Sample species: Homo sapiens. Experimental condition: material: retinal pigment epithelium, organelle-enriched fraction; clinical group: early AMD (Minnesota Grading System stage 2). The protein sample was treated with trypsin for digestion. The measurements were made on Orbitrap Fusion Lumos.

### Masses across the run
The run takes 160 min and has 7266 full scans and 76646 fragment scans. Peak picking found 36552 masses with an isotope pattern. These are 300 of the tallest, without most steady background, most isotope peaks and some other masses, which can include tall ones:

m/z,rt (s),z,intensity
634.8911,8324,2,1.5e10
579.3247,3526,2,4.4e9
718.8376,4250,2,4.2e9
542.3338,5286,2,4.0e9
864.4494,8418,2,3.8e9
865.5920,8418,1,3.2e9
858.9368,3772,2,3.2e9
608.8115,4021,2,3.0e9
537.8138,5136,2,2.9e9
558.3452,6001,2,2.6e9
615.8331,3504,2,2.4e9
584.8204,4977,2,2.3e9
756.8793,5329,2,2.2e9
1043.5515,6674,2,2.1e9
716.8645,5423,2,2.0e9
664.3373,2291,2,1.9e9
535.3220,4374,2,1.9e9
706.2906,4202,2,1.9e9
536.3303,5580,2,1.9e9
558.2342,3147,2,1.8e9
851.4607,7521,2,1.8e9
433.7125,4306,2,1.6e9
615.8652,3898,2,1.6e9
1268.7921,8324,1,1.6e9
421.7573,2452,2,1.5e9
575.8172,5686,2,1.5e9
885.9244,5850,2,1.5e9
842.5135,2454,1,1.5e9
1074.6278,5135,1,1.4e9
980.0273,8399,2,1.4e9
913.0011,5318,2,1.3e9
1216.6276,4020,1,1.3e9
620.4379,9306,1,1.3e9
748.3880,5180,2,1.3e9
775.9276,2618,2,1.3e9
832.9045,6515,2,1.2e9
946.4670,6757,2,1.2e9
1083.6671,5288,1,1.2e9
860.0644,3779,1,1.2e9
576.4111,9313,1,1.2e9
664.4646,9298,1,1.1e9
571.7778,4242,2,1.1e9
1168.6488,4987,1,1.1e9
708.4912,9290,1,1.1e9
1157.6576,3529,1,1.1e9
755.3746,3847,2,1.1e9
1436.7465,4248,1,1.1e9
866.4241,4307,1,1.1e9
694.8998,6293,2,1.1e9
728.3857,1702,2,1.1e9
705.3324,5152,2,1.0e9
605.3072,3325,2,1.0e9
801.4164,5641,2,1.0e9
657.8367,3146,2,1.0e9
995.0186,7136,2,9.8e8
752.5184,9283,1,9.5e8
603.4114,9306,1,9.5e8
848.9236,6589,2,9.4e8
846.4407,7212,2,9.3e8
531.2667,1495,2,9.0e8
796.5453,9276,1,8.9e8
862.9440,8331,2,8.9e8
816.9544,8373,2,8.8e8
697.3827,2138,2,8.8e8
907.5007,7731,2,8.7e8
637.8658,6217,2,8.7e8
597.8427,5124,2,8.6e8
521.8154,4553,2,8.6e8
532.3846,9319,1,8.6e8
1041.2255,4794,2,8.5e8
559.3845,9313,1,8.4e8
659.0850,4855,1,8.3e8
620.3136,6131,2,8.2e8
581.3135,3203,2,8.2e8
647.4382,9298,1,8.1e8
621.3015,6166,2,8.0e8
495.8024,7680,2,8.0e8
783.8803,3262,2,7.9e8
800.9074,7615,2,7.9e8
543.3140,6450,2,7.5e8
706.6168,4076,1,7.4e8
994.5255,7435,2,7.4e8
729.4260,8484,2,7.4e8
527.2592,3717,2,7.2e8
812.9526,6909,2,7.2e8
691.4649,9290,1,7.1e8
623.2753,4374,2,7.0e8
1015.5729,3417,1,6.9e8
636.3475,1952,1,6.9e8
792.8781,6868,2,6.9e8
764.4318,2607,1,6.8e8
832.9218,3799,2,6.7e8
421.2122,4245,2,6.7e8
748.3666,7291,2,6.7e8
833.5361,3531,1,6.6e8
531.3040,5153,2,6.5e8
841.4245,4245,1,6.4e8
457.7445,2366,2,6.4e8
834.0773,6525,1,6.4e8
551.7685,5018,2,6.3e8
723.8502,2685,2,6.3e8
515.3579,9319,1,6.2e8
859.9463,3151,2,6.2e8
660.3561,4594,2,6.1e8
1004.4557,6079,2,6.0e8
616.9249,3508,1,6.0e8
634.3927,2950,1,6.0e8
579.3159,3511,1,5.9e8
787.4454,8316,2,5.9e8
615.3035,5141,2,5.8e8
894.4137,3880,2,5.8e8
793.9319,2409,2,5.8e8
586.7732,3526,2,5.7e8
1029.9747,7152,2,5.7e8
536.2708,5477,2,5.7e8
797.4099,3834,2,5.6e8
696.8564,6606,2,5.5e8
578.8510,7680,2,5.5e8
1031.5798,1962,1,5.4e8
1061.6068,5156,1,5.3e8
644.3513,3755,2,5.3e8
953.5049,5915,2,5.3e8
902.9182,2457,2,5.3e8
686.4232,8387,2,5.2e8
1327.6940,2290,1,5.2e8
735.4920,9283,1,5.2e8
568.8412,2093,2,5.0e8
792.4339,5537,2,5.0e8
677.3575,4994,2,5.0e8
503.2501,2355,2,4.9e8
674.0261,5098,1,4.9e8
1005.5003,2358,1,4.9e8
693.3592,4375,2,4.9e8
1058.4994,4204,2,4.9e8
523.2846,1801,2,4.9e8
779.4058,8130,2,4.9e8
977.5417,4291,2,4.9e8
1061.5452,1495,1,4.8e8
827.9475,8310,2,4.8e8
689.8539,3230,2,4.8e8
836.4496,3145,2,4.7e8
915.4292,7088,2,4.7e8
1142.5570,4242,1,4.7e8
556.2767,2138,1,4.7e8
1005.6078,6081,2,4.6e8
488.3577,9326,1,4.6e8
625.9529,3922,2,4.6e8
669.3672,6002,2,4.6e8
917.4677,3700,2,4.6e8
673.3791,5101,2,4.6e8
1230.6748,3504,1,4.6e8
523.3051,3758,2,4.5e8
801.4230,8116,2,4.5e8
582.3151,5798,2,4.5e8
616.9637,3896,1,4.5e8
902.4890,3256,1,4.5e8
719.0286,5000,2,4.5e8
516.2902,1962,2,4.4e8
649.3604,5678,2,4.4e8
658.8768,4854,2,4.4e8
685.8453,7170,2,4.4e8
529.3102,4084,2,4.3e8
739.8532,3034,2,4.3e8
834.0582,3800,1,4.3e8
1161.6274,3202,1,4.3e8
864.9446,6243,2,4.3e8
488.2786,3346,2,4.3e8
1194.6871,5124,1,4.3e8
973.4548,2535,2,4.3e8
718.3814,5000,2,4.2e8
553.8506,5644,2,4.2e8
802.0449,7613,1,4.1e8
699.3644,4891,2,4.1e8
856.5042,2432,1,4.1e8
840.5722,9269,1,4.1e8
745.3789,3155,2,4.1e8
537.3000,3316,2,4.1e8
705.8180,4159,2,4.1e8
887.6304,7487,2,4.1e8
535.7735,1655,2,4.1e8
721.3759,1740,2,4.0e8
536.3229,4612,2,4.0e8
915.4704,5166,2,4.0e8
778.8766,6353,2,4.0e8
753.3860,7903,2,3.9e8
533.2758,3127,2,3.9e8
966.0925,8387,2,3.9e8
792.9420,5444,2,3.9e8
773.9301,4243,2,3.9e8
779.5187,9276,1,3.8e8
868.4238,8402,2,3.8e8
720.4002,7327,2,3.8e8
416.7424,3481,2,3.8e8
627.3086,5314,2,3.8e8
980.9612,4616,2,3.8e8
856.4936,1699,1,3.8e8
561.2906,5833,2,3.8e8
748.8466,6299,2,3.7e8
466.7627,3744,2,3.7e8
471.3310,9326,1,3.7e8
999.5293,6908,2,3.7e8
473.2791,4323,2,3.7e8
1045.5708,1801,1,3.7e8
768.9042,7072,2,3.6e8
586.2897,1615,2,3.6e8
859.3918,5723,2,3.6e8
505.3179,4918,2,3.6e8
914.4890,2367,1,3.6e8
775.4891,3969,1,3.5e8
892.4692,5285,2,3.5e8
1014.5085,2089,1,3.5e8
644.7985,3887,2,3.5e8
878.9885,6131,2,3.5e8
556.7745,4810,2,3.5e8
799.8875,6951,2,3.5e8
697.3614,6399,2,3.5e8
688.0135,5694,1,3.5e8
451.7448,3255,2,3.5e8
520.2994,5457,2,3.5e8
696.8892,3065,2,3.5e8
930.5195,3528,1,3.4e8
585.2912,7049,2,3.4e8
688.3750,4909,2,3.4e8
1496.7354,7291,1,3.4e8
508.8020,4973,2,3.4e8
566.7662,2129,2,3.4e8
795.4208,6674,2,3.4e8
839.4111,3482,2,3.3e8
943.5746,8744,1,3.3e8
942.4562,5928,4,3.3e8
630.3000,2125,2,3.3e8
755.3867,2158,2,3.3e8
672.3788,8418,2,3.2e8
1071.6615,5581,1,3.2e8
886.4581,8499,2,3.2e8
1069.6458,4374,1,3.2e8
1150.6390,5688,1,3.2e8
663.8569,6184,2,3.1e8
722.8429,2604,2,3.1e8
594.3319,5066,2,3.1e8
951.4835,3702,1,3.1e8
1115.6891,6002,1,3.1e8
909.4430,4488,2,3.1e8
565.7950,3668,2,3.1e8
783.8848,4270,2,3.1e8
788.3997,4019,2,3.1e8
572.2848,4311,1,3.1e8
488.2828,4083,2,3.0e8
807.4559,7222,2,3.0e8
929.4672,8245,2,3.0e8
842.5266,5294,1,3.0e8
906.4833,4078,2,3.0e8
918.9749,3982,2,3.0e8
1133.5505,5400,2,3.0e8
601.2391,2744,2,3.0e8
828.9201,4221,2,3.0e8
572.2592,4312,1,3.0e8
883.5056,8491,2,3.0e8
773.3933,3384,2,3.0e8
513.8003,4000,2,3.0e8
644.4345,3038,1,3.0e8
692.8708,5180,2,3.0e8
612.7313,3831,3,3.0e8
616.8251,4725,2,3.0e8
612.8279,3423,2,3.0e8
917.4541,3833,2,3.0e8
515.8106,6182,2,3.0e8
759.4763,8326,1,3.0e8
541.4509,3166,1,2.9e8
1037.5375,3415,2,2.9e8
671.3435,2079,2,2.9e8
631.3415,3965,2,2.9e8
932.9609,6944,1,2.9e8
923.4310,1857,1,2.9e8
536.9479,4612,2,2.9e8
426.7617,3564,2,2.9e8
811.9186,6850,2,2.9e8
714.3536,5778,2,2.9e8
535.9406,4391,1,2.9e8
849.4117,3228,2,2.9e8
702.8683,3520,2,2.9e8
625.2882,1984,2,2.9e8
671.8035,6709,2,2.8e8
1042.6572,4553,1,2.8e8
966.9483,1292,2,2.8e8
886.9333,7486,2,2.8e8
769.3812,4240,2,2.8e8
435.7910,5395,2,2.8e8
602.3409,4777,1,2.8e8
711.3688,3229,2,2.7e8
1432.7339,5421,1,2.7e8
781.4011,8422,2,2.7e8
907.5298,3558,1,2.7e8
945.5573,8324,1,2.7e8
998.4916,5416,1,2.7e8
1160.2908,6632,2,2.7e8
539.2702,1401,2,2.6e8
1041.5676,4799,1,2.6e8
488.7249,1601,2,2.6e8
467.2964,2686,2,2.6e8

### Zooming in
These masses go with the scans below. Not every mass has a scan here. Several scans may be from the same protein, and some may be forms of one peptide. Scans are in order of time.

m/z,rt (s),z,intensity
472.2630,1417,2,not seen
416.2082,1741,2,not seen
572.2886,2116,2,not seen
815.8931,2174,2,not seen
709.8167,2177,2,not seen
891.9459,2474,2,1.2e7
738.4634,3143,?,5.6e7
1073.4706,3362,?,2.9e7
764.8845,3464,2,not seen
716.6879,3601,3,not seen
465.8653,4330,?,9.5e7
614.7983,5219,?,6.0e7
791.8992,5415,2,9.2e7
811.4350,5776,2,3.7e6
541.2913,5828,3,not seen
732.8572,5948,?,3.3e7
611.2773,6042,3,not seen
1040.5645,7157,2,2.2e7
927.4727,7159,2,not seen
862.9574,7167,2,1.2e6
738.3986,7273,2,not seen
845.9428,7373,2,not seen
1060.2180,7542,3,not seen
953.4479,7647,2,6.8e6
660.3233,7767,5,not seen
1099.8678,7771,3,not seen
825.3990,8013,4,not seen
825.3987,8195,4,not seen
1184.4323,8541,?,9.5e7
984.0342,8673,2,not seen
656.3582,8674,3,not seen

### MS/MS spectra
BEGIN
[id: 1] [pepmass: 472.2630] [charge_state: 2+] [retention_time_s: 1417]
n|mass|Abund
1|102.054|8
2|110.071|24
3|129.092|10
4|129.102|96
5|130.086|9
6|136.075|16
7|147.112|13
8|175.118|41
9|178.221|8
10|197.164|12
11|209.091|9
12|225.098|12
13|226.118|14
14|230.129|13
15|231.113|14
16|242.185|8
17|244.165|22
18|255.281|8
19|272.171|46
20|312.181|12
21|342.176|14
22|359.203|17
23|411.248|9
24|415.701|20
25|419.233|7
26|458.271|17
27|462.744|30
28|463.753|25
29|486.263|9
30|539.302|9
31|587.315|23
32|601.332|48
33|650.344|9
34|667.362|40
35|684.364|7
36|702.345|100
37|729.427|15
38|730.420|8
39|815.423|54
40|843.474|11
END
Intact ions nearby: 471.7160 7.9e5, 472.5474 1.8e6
Proposed sequence: KIDEVPSR
Probability correct: 99%
Also possible: n/a
From: Coiled-coil domain-containing protein 93 (CCDC93, Q567U6)
Assigned peaks: y1 +R (175.118) | y3 +PS (359.203) | y4 +V (458.271) | y5 +E (587.315) | y6 +D (702.345) | y7 +I (815.423) | b2 +KI (242.185) | y3-NH3 (342.176) | precursor-NH3 2+ (463.753) | imm. E (102.054)

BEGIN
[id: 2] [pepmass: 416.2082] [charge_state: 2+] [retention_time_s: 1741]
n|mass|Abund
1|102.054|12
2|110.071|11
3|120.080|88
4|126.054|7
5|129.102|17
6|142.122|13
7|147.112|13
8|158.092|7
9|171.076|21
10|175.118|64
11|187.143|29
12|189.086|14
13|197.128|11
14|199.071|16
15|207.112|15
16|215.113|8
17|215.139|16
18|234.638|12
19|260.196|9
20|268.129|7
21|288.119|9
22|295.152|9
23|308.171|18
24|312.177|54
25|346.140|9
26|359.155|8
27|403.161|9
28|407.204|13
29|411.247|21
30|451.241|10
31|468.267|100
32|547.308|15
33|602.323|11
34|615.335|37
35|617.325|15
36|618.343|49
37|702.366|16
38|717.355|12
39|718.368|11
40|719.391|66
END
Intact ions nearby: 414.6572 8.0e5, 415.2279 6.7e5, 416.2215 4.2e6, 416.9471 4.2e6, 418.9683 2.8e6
Proposed sequence: ESFGVHR
Probability correct: 99%
Also possible: n/a
From: 1,4-alpha-glucan-branching enzyme (GBE1, Q04446)
Assigned peaks: y1 +R (175.118) | y2 +H (312.177) | y3 +V (411.247) | y4 +G (468.267) | y4 2+ (234.638) | y5 +F (615.335) | y5 2+ (308.171) | y6 +S (702.366) | y1-NH3 (158.092) | y2-NH3 (295.152) | y4-NH3 (451.241) | b2-H2O (199.071) | b3-H2O (346.140) | b4-H2O (403.161) | a1 (102.054) | a2 (189.086) | precursor-H2O 2+ (407.204) | imm. H (110.071) | imm. F (120.080)

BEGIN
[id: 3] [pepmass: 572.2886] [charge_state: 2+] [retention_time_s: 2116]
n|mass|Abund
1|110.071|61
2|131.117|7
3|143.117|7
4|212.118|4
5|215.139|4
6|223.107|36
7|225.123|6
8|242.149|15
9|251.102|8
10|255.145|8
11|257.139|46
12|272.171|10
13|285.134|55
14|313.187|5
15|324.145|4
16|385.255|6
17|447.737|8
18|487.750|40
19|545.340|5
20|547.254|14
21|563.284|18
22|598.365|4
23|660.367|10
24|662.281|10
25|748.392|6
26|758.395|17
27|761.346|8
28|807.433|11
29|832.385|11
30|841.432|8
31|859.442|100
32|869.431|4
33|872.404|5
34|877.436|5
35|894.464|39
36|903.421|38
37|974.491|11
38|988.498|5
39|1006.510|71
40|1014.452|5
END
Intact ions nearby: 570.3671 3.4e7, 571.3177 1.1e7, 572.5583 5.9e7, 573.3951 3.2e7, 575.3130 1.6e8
Proposed sequence: HFTC(cam)NVLPR
Probability correct: 99%
Also possible: n/a
From: 1,4-alpha-glucan-branching enzyme (GBE1, Q04446)
Assigned peaks: y2 +PR (272.171) | y3 +L (385.255) | y5 +NV (598.365) | y6 +C(cam) (758.395) | y7 +T (859.442) | y8 +F (1006.510) | b2 +HF (285.134) | b7 (872.404) | y2-NH3 (255.145) | y7-H2O (841.432) | y8-H2O (988.498) | a2 (257.139) | precursor-H2O 2+ (563.284) | imm. H (110.071)

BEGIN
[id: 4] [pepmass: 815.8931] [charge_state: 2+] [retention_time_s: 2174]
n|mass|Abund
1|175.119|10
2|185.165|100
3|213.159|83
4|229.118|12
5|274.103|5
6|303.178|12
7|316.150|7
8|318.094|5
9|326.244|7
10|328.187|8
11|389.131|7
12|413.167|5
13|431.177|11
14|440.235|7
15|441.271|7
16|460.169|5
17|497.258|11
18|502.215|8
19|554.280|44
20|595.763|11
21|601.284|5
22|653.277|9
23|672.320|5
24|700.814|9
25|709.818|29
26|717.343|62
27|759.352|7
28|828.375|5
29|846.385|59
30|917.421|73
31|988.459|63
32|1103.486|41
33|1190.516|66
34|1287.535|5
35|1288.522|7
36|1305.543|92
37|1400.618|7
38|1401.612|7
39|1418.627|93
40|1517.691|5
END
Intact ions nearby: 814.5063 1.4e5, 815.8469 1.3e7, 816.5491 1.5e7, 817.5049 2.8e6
Proposed sequence: IVLDSDAAEYGGHQR
Probability correct: 99%
Also possible: n/a
From: 1,4-alpha-glucan-branching enzyme (GBE1, Q04446)
Assigned peaks: y1 +R (175.119) | y2 +Q (303.178) | y3 +H (440.235) | y4 +G (497.258) | y5 +G (554.280) | y6 +Y (717.343) | y7 +E (846.385) | y8 +A (917.421) | y9 +A (988.459) | y10 +D (1103.486) | y11 +S (1190.516) | y11 2+ (595.763) | y12 +D (1305.543) | y12 2+ (653.277) | y13 +L (1418.627) | y13 2+ (709.818) | y14 +V (1517.691) | y14 2+ (759.352) | b2 +IV (213.159) | b3 +L (326.244) | b4 +D (441.271) | y7-H2O (828.375) | y12-H2O (1287.535) | y12-NH3 (1288.522) | y13-H2O (1400.618) | y13-NH3 (1401.612) | y13-H2O 2+ (700.814) | a2 (185.165) | internal LD (229.118) | internal SDA (274.103) | internal LDS (316.150) | internal DSD (318.094) | internal VLD (328.187) | internal DSDA (389.131) | internal LDSD (431.177)

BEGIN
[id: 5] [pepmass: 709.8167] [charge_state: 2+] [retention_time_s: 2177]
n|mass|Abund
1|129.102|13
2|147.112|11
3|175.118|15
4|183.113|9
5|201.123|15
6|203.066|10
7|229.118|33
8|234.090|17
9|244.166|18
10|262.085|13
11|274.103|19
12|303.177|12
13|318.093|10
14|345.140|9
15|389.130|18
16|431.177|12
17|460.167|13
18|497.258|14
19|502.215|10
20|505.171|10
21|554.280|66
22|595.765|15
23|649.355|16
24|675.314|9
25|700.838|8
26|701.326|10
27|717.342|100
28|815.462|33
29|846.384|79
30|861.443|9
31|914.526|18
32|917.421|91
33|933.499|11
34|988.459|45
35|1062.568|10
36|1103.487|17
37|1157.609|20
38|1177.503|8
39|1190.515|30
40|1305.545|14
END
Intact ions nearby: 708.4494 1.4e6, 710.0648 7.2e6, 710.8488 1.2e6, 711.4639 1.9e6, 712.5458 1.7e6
Relative to scan 4, this peptide measures about 212.15 Da lighter. Shared peaks include scan 4's y6, y7, y8, y9, y10, y11, y11 2+ and y12. Shifted by that mass: scan 4's b4 to 229.118 (b2 here).
Proposed sequence: LDSDAAEYGGHQR
Probability correct: 99%
Also possible: n/a
From: 1,4-alpha-glucan-branching enzyme (GBE1, Q04446)
Assigned peaks: y1 +R (175.118) | y2 +Q (303.177) | y4 +GH (497.258) | y5 +G (554.280) | y6 +Y (717.342) | y7 +E (846.384) | y8 +A (917.421) | y9 +A (988.459) | y10 +D (1103.487) | y11 +S (1190.515) | y11 2+ (595.765) | y12 +D (1305.545) | b2 +LD (229.118) | b4 +SD (431.177) | b5 +A (502.215) | a2 (201.123) | internal DS (203.066) | internal SDA (274.103) | internal DSD (318.093) | internal SDAA (345.140) | internal DSDA (389.130)

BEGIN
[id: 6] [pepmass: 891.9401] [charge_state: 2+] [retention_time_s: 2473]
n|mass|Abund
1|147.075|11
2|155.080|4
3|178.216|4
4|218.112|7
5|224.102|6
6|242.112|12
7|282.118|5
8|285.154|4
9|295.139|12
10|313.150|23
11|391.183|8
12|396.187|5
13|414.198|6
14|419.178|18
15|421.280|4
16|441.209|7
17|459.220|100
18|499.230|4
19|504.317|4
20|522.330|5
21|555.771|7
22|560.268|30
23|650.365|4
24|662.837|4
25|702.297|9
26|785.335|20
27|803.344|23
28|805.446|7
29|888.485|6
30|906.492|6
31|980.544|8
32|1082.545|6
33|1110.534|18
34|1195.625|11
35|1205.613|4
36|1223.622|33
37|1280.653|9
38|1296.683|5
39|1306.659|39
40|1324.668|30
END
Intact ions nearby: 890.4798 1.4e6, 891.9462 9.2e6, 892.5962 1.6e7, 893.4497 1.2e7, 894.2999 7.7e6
Proposed sequence: SGHHPGETPPLITPGSAQ
Probability correct: 99%
Also possible: n/a
From: Isoform 2 of FXYD domain-containing ion transport regulator 3 (FXYD3, Q14802-2) (or a close relative)
Assigned peaks: y1 +Q (147.075) | y2 +A (218.112) | y5 +PGS (459.220) | y6 +T (560.268) | y10 (980.544) | b3 +SGH (282.118) | b4 +H (419.178) | b7 +PGE (702.297) | b8 +T (803.344) | b10 2+ +PP (499.230) | b11 +L (1110.534) | b11 2+ (555.771) | b12 +I (1223.622) | b13 +T (1324.668) | b13 2+ (662.837) | y5-H2O (441.209) | b8-H2O (785.335) | b12-H2O (1205.613) | b13-H2O (1306.659) | a4 (391.183) | a11 (1082.545) | a12 (1195.625) | internal PG (155.080) | internal PGS-H2O (224.102) | internal PGS (242.112) | internal PGSA (313.150) | internal PPLI (421.280) | internal PPLIT (522.330)

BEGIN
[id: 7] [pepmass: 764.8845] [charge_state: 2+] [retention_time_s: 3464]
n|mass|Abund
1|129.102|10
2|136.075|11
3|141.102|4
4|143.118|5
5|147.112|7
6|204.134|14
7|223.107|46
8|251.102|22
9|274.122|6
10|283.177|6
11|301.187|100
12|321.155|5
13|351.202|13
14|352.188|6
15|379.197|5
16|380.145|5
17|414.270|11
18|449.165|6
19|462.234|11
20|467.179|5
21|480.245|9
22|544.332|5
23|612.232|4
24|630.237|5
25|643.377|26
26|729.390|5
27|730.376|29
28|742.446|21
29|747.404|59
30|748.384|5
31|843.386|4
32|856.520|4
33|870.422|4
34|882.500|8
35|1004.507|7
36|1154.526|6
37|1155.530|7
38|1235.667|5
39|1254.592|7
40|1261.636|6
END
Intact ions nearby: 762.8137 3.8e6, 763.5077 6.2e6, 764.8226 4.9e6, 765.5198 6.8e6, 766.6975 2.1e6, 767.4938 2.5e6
Proposed sequence: SYTDYR(cit)VGTALPGK
Probability correct: 90%
Also possible: n/a
From: 1,4-alpha-glucan-branching enzyme (GBE1, Q04446)
Assigned peaks: y1 +K (147.112) | y2 +G (204.134) | y3 +P (301.187) | y4 +L (414.270) | y7 +GTA (643.377) | y8 +V (742.446) | b2 +SY (251.102) | b4 +TD (467.179) | b5 +Y (630.237) | y1-H2O (129.102) | y3-H2O (283.177) | y9-NH3 (882.500) | y12-NH3 (1261.636) | b4-H2O (449.165) | b5-H2O (612.232) | a2 (223.107) | internal YR(cit) (321.155) | internal YTD (380.145) | imm. Y (136.075)

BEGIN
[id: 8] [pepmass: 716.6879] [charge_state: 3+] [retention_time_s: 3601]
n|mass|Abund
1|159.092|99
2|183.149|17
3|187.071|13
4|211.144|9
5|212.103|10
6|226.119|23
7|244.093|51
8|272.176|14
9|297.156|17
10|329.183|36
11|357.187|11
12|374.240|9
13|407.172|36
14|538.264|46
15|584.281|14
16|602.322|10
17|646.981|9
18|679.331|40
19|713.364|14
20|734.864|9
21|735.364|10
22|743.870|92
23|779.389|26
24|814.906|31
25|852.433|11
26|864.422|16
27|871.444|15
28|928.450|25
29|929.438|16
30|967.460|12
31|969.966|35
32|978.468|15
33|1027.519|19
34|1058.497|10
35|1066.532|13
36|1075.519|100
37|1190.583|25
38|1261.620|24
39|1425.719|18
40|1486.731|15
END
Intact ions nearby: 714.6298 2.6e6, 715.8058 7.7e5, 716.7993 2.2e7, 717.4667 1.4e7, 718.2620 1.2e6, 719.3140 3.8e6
Proposed sequence: YGWLAAPQAYVSEKHEGNK
Probability correct: 99%
Also possible: n/a
From: 1,4-alpha-glucan-branching enzyme (GBE1, Q04446)
Assigned peaks: y5 (584.281) | y8 +SEK (928.450) | y9 +V (1027.519) | y10 +Y (1190.583) | y11 +A (1261.620) | y13 +PQ (1486.731) | y13 2+ (743.870) | y14 2+ +A (779.389) | y15 2+ +A (814.906) | y16 2+ +L (871.444) | b3 +YGW (407.172) | y13-H2O 2+ (734.864) | internal PQ (226.119) | internal APQ (297.156) | imm. W (159.092) | y13-H2O 2+ isotope (735.364)
Probable co-eluting peptide: GEGLPNFDNNNIK/2 at m/z 716.35, with b2 (187.071) | b3 (244.093) | y3 (374.240) | y7 (864.422) | y8 (978.468) | y9 (1075.519)

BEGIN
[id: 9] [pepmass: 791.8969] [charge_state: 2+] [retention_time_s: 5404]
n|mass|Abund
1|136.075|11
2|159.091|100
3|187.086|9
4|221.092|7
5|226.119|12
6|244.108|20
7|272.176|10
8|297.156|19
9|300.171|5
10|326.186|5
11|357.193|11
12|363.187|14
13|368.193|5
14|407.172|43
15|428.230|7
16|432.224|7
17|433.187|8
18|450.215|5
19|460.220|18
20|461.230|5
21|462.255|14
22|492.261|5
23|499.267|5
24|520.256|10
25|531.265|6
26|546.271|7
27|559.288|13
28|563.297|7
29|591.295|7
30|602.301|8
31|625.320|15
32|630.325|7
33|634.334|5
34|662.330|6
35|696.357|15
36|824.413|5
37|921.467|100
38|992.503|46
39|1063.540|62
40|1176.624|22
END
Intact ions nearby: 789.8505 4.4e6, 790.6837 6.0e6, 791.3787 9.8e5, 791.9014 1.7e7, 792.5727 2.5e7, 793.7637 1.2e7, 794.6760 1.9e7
Against scan 8, the neutral mass is about 565.26 Da lighter. The peaks in common include scan 8's b3. Shifted by that mass: scan 8's y8 to 363.187 (y3 here), y9 to 462.255 (y4 here), y10 to 625.320 (y5 here), y11 to 696.357 (y6 here), y13 to 921.467 (y8 here).
Proposed sequence: YGWLAAPQAYVSEK
Probability correct: 99%
Also possible: n/a
From: 1,4-alpha-glucan-branching enzyme (GBE1, Q04446)
Assigned peaks: y3 +SEK (363.187) | y4 +V (462.255) | y5 +Y (625.320) | y6 +A (696.357) | y7 +Q (824.413) | y8 +P (921.467) | y9 +A (992.503) | y10 +A (1063.540) | y11 +L (1176.624) | b2 +YG (221.092) | b3 +W (407.172) | b4 +L (520.256) | b5 +A (591.295) | b6 +A (662.330) | a4 (492.261) | a5 (563.297) | a6 (634.334) | internal PQ (226.119) | internal GW (244.108) | internal WL-CO (272.176) | internal APQ (297.156) | internal WL (300.171) | internal GWL (357.193) | internal AAPQ (368.193) | internal GWLA (428.230) | internal PQAY (460.220) | internal PQAYV (559.288) | imm. Y (136.075) | imm. W (159.091)

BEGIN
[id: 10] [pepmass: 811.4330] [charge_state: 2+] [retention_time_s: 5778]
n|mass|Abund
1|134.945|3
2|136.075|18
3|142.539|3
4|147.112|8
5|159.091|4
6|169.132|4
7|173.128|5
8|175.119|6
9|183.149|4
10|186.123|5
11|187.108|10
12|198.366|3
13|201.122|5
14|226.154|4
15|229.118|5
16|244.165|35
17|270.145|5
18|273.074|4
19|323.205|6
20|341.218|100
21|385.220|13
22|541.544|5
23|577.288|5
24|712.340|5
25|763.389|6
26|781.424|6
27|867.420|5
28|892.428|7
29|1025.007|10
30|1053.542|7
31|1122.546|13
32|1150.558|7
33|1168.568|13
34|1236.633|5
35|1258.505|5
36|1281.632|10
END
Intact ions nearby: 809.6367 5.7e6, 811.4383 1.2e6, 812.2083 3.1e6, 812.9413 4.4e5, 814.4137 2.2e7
Proposed sequence: LDYGKWELYIPPK
Probability correct: 99%
Also possible: n/a
From: 1,4-alpha-glucan-branching enzyme (GBE1, Q04446)
Assigned peaks: y1 +K (147.112) | y2 +P (244.165) | y3 +P (341.218) | b2 +LD (229.118) | b5 +YGK (577.288) | b6 +W (763.389) | b7 +E (892.428) | b9 +LY (1168.568) | b10 +I (1281.632) | y2-H2O (226.154) | y3-H2O (323.205) | b9-H2O (1150.558) | a2 (201.122) | internal GK (186.123) | imm. Y (136.075) | imm. W (159.091)

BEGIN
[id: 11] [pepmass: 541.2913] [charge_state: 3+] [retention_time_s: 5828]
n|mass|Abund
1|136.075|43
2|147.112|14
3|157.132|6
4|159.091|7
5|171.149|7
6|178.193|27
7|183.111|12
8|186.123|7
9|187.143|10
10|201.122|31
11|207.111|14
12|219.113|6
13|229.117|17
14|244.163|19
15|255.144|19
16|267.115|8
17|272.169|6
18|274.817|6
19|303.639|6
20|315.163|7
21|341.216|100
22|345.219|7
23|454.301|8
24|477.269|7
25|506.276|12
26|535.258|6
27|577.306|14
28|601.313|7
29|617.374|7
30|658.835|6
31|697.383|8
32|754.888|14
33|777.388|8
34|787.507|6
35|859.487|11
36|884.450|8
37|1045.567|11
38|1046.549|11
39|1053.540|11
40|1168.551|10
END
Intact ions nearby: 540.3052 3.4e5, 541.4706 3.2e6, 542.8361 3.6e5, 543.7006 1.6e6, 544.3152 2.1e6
Same neutral mass as scan 10, at another charge. The peaks in common include that scan's b2, b9, y1, y2 and y3.
Proposed sequence: LDYGKWELYIPPK
Probability correct: 99%
Also possible: n/a
From: 1,4-alpha-glucan-branching enzyme (GBE1, Q04446)
Assigned peaks: y1 +K (147.112) | y2 +P (244.163) | y3 +P (341.216) | y4 +I (454.301) | y7 +ELY (859.487) | y8 +W (1045.567) | y11 2+ +YGK (697.383) | y12 2+ +D (754.888) | b2 +LD (229.117) | b9 (1168.551) | a2 (201.122) | internal GK (186.123) | imm. Y (136.075) | imm. W (159.091)

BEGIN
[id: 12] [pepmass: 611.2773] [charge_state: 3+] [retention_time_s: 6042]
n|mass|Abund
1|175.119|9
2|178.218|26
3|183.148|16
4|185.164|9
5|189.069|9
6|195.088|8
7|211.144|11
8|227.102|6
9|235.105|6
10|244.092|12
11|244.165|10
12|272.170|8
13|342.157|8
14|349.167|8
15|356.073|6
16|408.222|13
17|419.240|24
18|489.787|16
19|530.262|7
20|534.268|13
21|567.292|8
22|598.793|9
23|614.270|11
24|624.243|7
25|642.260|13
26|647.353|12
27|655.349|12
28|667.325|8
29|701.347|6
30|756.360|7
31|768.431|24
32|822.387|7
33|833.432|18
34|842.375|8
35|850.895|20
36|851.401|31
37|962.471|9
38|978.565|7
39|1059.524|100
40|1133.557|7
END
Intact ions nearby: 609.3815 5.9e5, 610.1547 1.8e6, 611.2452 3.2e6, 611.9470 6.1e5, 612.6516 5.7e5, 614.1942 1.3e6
Proposed sequence: MGNEFGHPEWLDFPR
Probability correct: 99%
Also possible: n/a
From: 1,4-alpha-glucan-branching enzyme (GBE1, Q04446)
Assigned peaks: y1 +R (175.119) | y2 +P (272.170) | y3 +F (419.240) | y4 +D (534.268) | y5 +L (647.353) | y6 +W (833.432) | y7 +E (962.471) | y8 +P (1059.524) | y8 2+ (530.262) | y9 2+ +H (598.793) | y13 2+ (822.387) | y14 2+ +G (850.895) | b2 +MG (189.069) | y12-H2O 2+ (756.360) | y14-NH3 2+ (842.375) | internal GH (195.088) | internal PE (227.102) | internal NE (244.092) | internal FGH (342.157) | y14 2+ isotope (851.401)

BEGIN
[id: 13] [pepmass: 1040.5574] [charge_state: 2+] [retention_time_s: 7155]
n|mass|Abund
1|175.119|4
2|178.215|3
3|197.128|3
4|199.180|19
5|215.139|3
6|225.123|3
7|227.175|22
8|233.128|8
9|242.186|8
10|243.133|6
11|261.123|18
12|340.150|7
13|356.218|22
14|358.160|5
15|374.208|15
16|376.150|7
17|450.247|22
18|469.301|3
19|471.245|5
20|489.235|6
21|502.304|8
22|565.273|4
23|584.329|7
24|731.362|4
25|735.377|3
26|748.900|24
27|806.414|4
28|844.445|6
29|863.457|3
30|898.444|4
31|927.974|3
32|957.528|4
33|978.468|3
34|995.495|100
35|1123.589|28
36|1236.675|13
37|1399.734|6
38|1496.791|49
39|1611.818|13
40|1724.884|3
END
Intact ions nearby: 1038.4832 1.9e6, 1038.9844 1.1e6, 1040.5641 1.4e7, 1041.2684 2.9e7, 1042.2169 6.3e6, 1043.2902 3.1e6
Proposed sequence: LLEIDPYLKPYAVDFQR
Probability correct: 99%
Also possible: n/a
From: 1,4-alpha-glucan-branching enzyme (GBE1, Q04446)
Assigned peaks: y1 +R (175.119) | y3 +FQ (450.247) | y4 +D (565.273) | y6 +AV (735.377) | y7 +Y (898.444) | y8 +P (995.495) | y9 +K (1123.589) | y10 +L (1236.675) | y11 +Y (1399.734) | y12 +P (1496.791) | y12 2+ (748.900) | y13 +D (1611.818) | y13 2+ (806.414) | b2 +LL (227.175) | b3 +E (356.218) | b4 +I (469.301) | b5 +D (584.329) | b7 +PY (844.445) | b8 +L (957.528) | y8-NH3 (978.468) | a2 (199.180) | internal LE-CO (215.139) | internal LE-H2O (225.123) | internal PY-CO (233.128) | internal LK (242.186) | internal LE (243.133) | internal PY (261.123) | internal EID-H2O (340.150) | internal EID (358.160) | internal PYL (374.208) | internal DPY (376.150) | internal LEID (471.245) | internal IDPY (489.235) | internal PYLK (502.304)

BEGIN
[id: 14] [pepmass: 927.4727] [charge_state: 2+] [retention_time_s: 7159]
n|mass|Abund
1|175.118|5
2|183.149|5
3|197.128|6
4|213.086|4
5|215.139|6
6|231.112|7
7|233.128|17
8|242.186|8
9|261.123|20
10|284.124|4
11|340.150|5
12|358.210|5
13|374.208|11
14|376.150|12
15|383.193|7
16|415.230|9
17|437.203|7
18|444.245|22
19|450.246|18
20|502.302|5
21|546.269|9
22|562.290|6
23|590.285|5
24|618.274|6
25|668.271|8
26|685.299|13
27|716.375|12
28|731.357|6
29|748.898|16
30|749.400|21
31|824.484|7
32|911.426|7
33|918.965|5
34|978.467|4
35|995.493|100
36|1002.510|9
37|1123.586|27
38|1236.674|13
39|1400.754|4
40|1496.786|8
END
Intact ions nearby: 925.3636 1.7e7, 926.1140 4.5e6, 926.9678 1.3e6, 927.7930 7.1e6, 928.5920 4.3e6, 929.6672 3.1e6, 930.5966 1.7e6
Against scan 13, the neutral mass is about 226.17 Da lighter. The peaks in common include that scan's y1, y3, y8, y9, y10, y12 and y12 2+. Shifted by that mass: that scan's b7 to 618.274 (b5 here), b8 to 731.357 (b6 here).
Proposed sequence: EIDPYLKPYAVDFQR
Probability correct: 90%
Also possible: n/a
From: 1,4-alpha-glucan-branching enzyme (GBE1, Q04446)
Assigned peaks: y1 +R (175.118) | y3 +FQ (450.246) | y8 (995.493) | y9 +K (1123.586) | y9 2+ (562.290) | y10 +L (1236.674) | y12 +PY (1496.786) | y12 2+ (748.898) | b5 (618.274) | b6 +L (731.357) | y8-NH3 (978.467) | b3-H2O (340.150) | b4-H2O (437.203) | a2 (215.139) | a5 (590.285) | precursor-NH3 2+ (918.965) | internal DP (213.086) | internal PY-CO (233.128) | internal LK (242.186) | internal PY (261.123) | internal PYL (374.208) | internal DPY (376.150) | internal PYLK (502.302) | y12 2+ isotope (749.400)

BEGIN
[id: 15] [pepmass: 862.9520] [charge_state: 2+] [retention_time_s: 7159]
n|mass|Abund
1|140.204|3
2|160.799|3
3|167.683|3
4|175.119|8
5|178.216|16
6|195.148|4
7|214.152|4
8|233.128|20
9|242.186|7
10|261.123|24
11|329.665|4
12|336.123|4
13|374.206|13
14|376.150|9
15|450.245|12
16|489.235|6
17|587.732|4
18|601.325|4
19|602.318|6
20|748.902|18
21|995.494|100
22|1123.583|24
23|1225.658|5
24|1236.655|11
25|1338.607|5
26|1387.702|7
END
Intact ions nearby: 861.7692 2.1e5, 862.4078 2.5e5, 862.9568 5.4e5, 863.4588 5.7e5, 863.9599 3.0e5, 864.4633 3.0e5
Against scan 14, the neutral mass is about 129.04 Da lighter. The peaks in common include scan 14's y1, y3, y8, y9 and y12 2+. Shifted by that mass: scan 14's b5 to 489.235 (b4 here), b6 to 602.318 (b5 here).
Proposed sequence: IDPYLKPYAVDFQR
Probability correct: 90%
Also possible: n/a
From: 1,4-alpha-glucan-branching enzyme (GBE1, Q04446)
Assigned peaks: y1 +R (175.119) | y3 +FQ (450.245) | y8 (995.494) | y9 +K (1123.583) | y12 2+ +PYL (748.902) | b4 (489.235) | b5 +L (602.318) | internal PY-CO (233.128) | internal LK (242.186) | internal PY (261.123) | internal PYL (374.206) | internal DPY (376.150)

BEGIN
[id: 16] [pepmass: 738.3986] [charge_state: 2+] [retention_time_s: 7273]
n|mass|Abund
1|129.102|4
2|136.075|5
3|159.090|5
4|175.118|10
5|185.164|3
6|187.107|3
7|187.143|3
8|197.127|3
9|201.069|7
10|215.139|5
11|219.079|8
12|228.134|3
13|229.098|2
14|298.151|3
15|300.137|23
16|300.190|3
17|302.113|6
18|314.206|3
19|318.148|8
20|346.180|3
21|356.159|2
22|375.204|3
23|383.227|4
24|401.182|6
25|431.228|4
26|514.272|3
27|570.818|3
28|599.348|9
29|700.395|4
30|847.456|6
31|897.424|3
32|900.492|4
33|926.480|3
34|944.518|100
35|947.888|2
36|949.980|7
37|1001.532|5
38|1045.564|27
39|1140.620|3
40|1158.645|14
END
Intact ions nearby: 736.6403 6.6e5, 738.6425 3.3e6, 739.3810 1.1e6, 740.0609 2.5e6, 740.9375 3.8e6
Proposed sequence: MSVLTPFTPVIDR
Probability correct: 99%
Also possible: n/a
From: 1,4-alpha-glucan-branching enzyme (GBE1, Q04446)
Assigned peaks: y1 +R (175.118) | y5 (599.348) | y6 +T (700.395) | y7 +F (847.456) | y8 +P (944.518) | y9 +T (1045.564) | y10 +L (1158.645) | b2 +MS (219.079) | b3 +V (318.148) | b4 +L (431.228) | y10-H2O 2+ (570.818) | b2-H2O (201.069) | b3-H2O (300.137) | b5-H2O (514.272) | internal SV (187.107) | internal LT-CO (187.143) | internal PV (197.127) | internal LT (215.139) | internal SVL (300.190) | internal VLT (314.206)

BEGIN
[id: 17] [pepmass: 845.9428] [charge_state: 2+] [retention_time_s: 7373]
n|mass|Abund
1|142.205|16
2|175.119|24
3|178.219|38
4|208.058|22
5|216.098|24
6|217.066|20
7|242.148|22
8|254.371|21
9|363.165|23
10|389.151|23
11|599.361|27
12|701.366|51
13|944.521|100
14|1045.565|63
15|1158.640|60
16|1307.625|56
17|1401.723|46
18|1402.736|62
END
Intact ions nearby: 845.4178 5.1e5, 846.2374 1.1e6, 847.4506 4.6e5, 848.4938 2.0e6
Against scan 16, this peptide measures about 215.09 Da heavier. Shared peaks include that scan's y1, y5, y8, y9 and y10.
Proposed sequence: TNMSVLTPFTPVIDR
Probability correct: 99%
Also possible: n/a
From: 1,4-alpha-glucan-branching enzyme (GBE1, Q04446)
Assigned peaks: y1 +R (175.119) | y5 (599.361) | y8 +PFT (944.521) | y9 +T (1045.565) | y10 +L (1158.640) | b2 +TN (216.098) | b13 (1401.723) | b13 isotope (1402.736)

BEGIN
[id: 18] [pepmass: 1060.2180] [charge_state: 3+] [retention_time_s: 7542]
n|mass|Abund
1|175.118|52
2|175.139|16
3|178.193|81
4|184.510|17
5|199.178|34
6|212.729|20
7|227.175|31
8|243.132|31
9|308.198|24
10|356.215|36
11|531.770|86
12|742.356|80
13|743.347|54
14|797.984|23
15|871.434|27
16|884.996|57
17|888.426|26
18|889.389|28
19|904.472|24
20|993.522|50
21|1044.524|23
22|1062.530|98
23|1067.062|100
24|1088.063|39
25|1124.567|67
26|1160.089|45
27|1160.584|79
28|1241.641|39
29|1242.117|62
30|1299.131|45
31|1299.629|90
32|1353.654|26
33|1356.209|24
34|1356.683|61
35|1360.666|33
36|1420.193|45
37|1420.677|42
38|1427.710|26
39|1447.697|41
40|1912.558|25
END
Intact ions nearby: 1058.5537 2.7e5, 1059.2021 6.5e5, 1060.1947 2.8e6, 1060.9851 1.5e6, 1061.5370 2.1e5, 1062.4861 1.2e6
Proposed sequence: LLLELDYADFGC(cam)PATTTTATVPTTRPVVR
Probability correct: 90%
Also possible: n/a
From: Vasorin (VASN, Q6EMK4)
Assigned peaks: y1 +R (175.118) | y17 2+ (884.996) | y19 2+ +GC(cam) (993.522) | y20 2+ +F (1067.062) | y21 2+ +D (1124.567) | y22 2+ +A (1160.089) | y24 2+ +DY (1299.131) | y26 2+ +EL (1420.193) | b2 +LL (227.175) | a2 (199.178) | internal LLE (356.215) | y22 2+ isotope (1160.584) | y24 2+ isotope (1299.629)

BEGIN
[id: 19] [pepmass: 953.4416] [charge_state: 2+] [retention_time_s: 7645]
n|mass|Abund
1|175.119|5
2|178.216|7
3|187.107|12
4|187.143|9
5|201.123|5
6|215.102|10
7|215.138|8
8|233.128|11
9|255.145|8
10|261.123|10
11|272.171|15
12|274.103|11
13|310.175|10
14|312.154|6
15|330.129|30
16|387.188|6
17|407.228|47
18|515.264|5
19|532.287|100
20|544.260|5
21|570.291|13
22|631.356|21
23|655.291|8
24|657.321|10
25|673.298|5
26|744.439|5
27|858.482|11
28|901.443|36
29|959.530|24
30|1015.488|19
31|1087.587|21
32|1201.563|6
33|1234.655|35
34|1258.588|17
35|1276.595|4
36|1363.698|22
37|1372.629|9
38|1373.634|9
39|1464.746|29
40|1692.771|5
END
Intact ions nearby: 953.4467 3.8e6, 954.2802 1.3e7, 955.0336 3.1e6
Proposed sequence: LTGDFNGWNPFSYPYK
Probability correct: 99%
Also possible: n/a
From: 1,4-alpha-glucan-branching enzyme (GBE1, Q04446)
Assigned peaks: y2 +YK (310.175) | y3 +P (407.228) | y4 +Y (570.291) | y5 +S (657.321) | y7 +PF (901.443) | y8 +N (1015.488) | y9 +W (1201.563) | y10 +G (1258.588) | y11 +N (1372.629) | b2 +LT (215.138) | b4 +GD (387.188) | a2 (187.143) | internal TGD (274.103) | y11 isotope (1373.634)

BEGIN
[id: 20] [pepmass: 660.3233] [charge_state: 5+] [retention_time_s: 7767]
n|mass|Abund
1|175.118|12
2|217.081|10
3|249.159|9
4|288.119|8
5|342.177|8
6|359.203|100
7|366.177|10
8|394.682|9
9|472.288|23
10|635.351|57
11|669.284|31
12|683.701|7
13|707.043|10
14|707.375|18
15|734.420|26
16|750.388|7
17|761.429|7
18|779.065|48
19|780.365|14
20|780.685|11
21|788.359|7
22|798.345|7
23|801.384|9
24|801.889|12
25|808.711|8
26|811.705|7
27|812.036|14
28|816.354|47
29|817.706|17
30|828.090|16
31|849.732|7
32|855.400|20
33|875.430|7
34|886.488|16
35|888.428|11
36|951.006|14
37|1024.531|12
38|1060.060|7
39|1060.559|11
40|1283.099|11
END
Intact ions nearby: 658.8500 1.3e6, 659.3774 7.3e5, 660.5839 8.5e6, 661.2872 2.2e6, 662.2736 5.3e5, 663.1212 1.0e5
Proposed sequence: LDHSTDFFSEAFEHNGRPYSLLVYIPSR
Probability correct: 99%
Also possible: n/a
From: 1,4-alpha-glucan-branching enzyme (GBE1, Q04446)
Assigned peaks: y1 +R (175.118) | y3 +PS (359.203) | y4 +I (472.288) | y5 +Y (635.351) | y6 +V (734.420) | y15 2+ (886.488) | y16 2+ +E (951.006) | y17 2+ +F (1024.531) | y18 2+ +A (1060.060) | y18 3+ (707.043) | y20 3+ +SE (779.065) | y21 3+ +F (828.090) | b3 +LDH (366.177) | b6 +STD (669.284) | b7 +F (816.354) | b21 3+ (817.706) | b22 3+ +L (855.400) | b23 3+ +V (888.428) | y3-NH3 (342.177) | b7-H2O (798.345) | a7 (788.359) | internal TD (217.081) | internal SEA (288.119) | y18 3+ isotope (707.375) | y18 2+ isotope (1060.559)

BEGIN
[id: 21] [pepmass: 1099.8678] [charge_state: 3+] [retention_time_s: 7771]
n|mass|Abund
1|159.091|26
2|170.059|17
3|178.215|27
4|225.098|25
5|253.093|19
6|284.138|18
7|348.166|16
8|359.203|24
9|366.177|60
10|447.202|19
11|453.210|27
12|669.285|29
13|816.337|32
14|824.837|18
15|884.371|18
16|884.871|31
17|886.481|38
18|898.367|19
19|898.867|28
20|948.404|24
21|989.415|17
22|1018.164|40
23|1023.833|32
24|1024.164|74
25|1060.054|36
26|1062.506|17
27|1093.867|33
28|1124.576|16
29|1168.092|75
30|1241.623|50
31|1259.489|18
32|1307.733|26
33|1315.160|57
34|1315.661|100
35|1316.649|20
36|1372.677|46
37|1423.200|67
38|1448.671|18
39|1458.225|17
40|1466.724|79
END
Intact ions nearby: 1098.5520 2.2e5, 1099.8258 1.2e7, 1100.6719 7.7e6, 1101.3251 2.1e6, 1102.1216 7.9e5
Same neutral mass as scan 20, in a different charge state and at about the same time. The peaks in common include that scan's b3, b6, y3, y15 2+ and y18 2+.
Proposed sequence: LDHSTDFFSEAFEHNGRPYSLLVYIPSR
Probability correct: 90%
Also possible: n/a
From: 1,4-alpha-glucan-branching enzyme (GBE1, Q04446)
Assigned peaks: y3 +PSR (359.203) | y11 (1307.733) | y15 2+ (886.481) | y18 2+ +AFE (1060.054) | y19 2+ +E (1124.576) | y20 2+ +S (1168.092) | y21 2+ +F (1241.623) | y22 2+ +F (1315.160) | y23 2+ +D (1372.677) | y24 2+ +T (1423.200) | y25 2+ +S (1466.724) | y26 3+ +H (1023.833) | b3 +LDH (366.177) | b4 +S (453.210) | b6 +TD (669.285) | b3-H2O (348.166) | precursor-H2O 3+ (1093.867) | internal HS (225.098) | internal DH (253.093) | y26 3+ isotope (1024.164) | y22 2+ isotope (1315.661)

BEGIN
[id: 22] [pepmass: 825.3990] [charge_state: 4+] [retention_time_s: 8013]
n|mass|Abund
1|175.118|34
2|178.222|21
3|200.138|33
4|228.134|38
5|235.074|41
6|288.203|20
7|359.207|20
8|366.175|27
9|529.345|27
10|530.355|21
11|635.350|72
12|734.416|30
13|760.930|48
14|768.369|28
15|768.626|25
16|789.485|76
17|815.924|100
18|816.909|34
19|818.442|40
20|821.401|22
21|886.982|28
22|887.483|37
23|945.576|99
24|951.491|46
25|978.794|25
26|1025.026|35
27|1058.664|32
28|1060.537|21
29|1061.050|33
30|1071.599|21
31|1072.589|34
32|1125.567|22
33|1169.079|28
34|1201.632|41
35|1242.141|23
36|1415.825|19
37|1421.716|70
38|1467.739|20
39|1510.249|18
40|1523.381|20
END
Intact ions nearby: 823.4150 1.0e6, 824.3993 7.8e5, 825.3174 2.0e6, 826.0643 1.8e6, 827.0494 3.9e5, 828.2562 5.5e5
Compared with scan 21, this peptide measures about 0.99 Da heavier. The peaks in common include scan 21's b3 and y3. Moved by the same mass, divided by the ion's charge: scan 21's y15 2+ to 886.982, y18 2+ to 1060.537.
Proposed sequence: LDHSTDFFSEAFEHN(deam)GRPYSLLVYIPSR
Probability correct: 90%
Also possible: n/a
From: 1,4-alpha-glucan-branching enzyme (GBE1, Q04446)
Assigned peaks: y1 +R (175.118) | y3 +PS (359.207) | y5 +YI (635.350) | y6 +V (734.416) | y13 2+ (760.930) | y14 2+ +N(deam) (818.442) | y15 2+ +H (886.982) | y16 2+ +E (951.491) | y17 2+ +F (1025.026) | y18 2+ +A (1060.537) | y26 4+ (768.369) | b3 +LDH (366.175) | y4-NH3 2+ (228.134) | y26 4+ isotope (768.626) | y15 2+ isotope (887.483)

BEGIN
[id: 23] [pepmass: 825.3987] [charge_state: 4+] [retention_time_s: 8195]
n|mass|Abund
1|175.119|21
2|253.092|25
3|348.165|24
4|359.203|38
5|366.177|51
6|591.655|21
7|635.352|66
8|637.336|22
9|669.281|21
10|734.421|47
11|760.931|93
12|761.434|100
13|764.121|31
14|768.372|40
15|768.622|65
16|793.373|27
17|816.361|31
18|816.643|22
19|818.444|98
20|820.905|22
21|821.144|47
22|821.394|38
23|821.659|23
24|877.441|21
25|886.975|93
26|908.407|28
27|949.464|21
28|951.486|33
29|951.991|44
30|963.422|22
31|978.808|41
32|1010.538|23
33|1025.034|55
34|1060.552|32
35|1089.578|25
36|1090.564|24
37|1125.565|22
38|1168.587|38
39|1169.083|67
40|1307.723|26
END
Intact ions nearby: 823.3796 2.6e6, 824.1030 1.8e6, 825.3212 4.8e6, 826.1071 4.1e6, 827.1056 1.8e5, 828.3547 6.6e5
The same precursor as scan 22, but 3 min later. Shared peaks include that scan's y6, y13 2+, y14 2+, y15 2+, y16 2+, y17 2+, y18 2+ and y26 4+.
Proposed sequence: LDHSTDFFSEAFEHN(deam)GRPYSLLVYIPSR
Probability correct: 90%
Also possible: n/a
From: 1,4-alpha-glucan-branching enzyme (GBE1, Q04446)
Assigned peaks: y1 +R (175.119) | y3 +PS (359.203) | y5 +YI (635.352) | y6 +V (734.421) | y11 (1307.723) | y13 2+ +GR (760.931) | y14 2+ +N(deam) (818.444) | y15 2+ +H (886.975) | y15 3+ (591.655) | y16 2+ +E (951.486) | y17 2+ +F (1025.034) | y18 2+ +A (1060.552) | y20 2+ +SE (1168.587) | y22 3+ +FF (877.441) | y24 3+ +TD (949.464) | y26 4+ +HS (768.372) | b3 +LDH (366.177) | b6 +STD (669.281) | b7 +F (816.361) | b8 +F (963.422) | b3-H2O (348.165) | precursor-H2O 4+ (820.905) | precursor-NH3 4+ (821.144) | internal DH (253.092) | y13 2+ isotope (761.434) | y26 4+ isotope (768.622) | precursor-NH3 4+ isotope (821.394) | y16 2+ isotope (951.991) | y20 2+ isotope (1169.083)

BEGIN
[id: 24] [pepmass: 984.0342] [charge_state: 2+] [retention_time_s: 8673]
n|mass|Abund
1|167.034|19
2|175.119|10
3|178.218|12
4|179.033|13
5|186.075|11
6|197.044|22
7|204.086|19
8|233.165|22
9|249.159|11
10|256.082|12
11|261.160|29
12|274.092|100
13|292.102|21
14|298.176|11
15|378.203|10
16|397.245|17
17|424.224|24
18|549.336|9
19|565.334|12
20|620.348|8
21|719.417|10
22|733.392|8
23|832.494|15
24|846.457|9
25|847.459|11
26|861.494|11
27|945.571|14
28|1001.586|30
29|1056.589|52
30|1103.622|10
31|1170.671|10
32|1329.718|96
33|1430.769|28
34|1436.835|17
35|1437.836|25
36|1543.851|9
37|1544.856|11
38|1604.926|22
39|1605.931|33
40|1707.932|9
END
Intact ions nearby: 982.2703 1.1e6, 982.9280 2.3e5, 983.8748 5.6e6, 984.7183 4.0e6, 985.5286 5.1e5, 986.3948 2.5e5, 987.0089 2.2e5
Proposed sequence: FIYITPEELAAVANFIR
Probability correct: 99%
Also possible: n/a
From: DDRGK domain-containing protein 1 (DDRGK1, Q96HY6)
Assigned peaks: y1 +R (175.119) | y5 (620.348) | y6 +V (719.417) | y8 +AA (861.494) | y10 +EL (1103.622) | y12 +PE (1329.718) | y13 +T (1430.769) | y14 +I (1543.851) | b2 +FI (261.160) | b3 +Y (424.224) | a2 (233.165) | internal YIT (378.203) | y14 isotope (1544.856)

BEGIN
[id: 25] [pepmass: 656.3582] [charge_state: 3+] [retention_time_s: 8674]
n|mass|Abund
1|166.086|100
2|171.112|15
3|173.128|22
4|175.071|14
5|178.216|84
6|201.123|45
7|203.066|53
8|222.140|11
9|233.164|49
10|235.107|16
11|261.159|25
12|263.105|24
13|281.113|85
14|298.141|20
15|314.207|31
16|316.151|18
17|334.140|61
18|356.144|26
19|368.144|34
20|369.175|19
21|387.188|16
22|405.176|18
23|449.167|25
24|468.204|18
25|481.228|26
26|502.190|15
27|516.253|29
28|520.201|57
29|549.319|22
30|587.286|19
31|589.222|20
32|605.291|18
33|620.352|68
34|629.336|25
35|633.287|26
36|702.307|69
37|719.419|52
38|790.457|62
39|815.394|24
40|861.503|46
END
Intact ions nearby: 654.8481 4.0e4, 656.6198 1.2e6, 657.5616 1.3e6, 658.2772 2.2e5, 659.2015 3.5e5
Same neutral mass as scan 24, at another charge and at about the same time. Recurring here: scan 24's b2, y5, y6 and y8.
Proposed sequence: FIYITPEELAAVANFIR
Probability correct: 90%
Also possible: n/a
From: DDRGK domain-containing protein 1 (DDRGK1, Q96HY6)
Assigned peaks: y4 (549.319) | y5 +A (620.352) | y6 +V (719.419) | y7 +A (790.457) | y8 +A (861.503) | b2 +FI (261.159) | a2 (233.164) | internal PEE (356.144)

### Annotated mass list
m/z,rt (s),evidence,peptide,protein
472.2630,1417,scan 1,KIDEVPSR,CCDC93
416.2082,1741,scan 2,ESFGVHR,GBE1
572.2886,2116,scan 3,HFTC(cam)NVLPR,GBE1
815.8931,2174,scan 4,IVLDSDAAEYGGHQR,GBE1
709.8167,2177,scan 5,LDSDAAEYGGHQR,GBE1
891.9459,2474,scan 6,SGHHPGETPPLITPGSAQ,FXYD3 (or a close relative)
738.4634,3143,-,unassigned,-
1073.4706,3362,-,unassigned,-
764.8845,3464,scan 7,SYTDYR(cit)VGTALPGK,GBE1
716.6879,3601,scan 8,YGWLAAPQAYVSEKHEGNK,GBE1
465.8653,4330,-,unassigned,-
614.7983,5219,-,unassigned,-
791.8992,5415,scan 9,YGWLAAPQAYVSEK,GBE1
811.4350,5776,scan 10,LDYGKWELYIPPK,GBE1
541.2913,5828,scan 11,LDYGKWELYIPPK,GBE1
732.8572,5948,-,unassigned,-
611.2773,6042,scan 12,MGNEFGHPEWLDFPR,GBE1
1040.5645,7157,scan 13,LLEIDPYLKPYAVDFQR,GBE1
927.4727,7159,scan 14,EIDPYLKPYAVDFQR,GBE1
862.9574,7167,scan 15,IDPYLKPYAVDFQR,GBE1
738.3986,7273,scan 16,MSVLTPFTPVIDR,GBE1
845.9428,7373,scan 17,TNMSVLTPFTPVIDR,GBE1
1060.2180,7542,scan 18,LLLELDYADFGC(cam)PATTTTATVPTTRPVVR,VASN
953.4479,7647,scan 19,LTGDFNGWNPFSYPYK,GBE1
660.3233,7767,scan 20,LDHSTDFFSEAFEHNGRPYSLLVYIPSR,GBE1
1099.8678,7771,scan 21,LDHSTDFFSEAFEHNGRPYSLLVYIPSR,GBE1
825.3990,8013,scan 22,LDHSTDFFSEAFEHN(deam)GRPYSLLVYIPSR,GBE1
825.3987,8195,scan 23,LDHSTDFFSEAFEHN(deam)GRPYSLLVYIPSR,GBE1
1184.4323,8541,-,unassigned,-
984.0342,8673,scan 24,FIYITPEELAAVANFIR,DDRGK1
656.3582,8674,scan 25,FIYITPEELAAVANFIR,DDRGK1

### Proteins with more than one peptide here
- Scans 2, 3, 4, 5, 7, 8, 9, 10, 11, 12, 13, 14, 15, 16, 17, 19, 20, 21, 22 and 23: 16 peptides of 1,4-alpha-glucan-branching enzyme (GBE1, Q04446). These scans cover residues 31-47, 74-80, 100-115, 117-129, 218-226, 501-515, 539-553, 594-612, 632-645 and 648-690 of its 702 residues.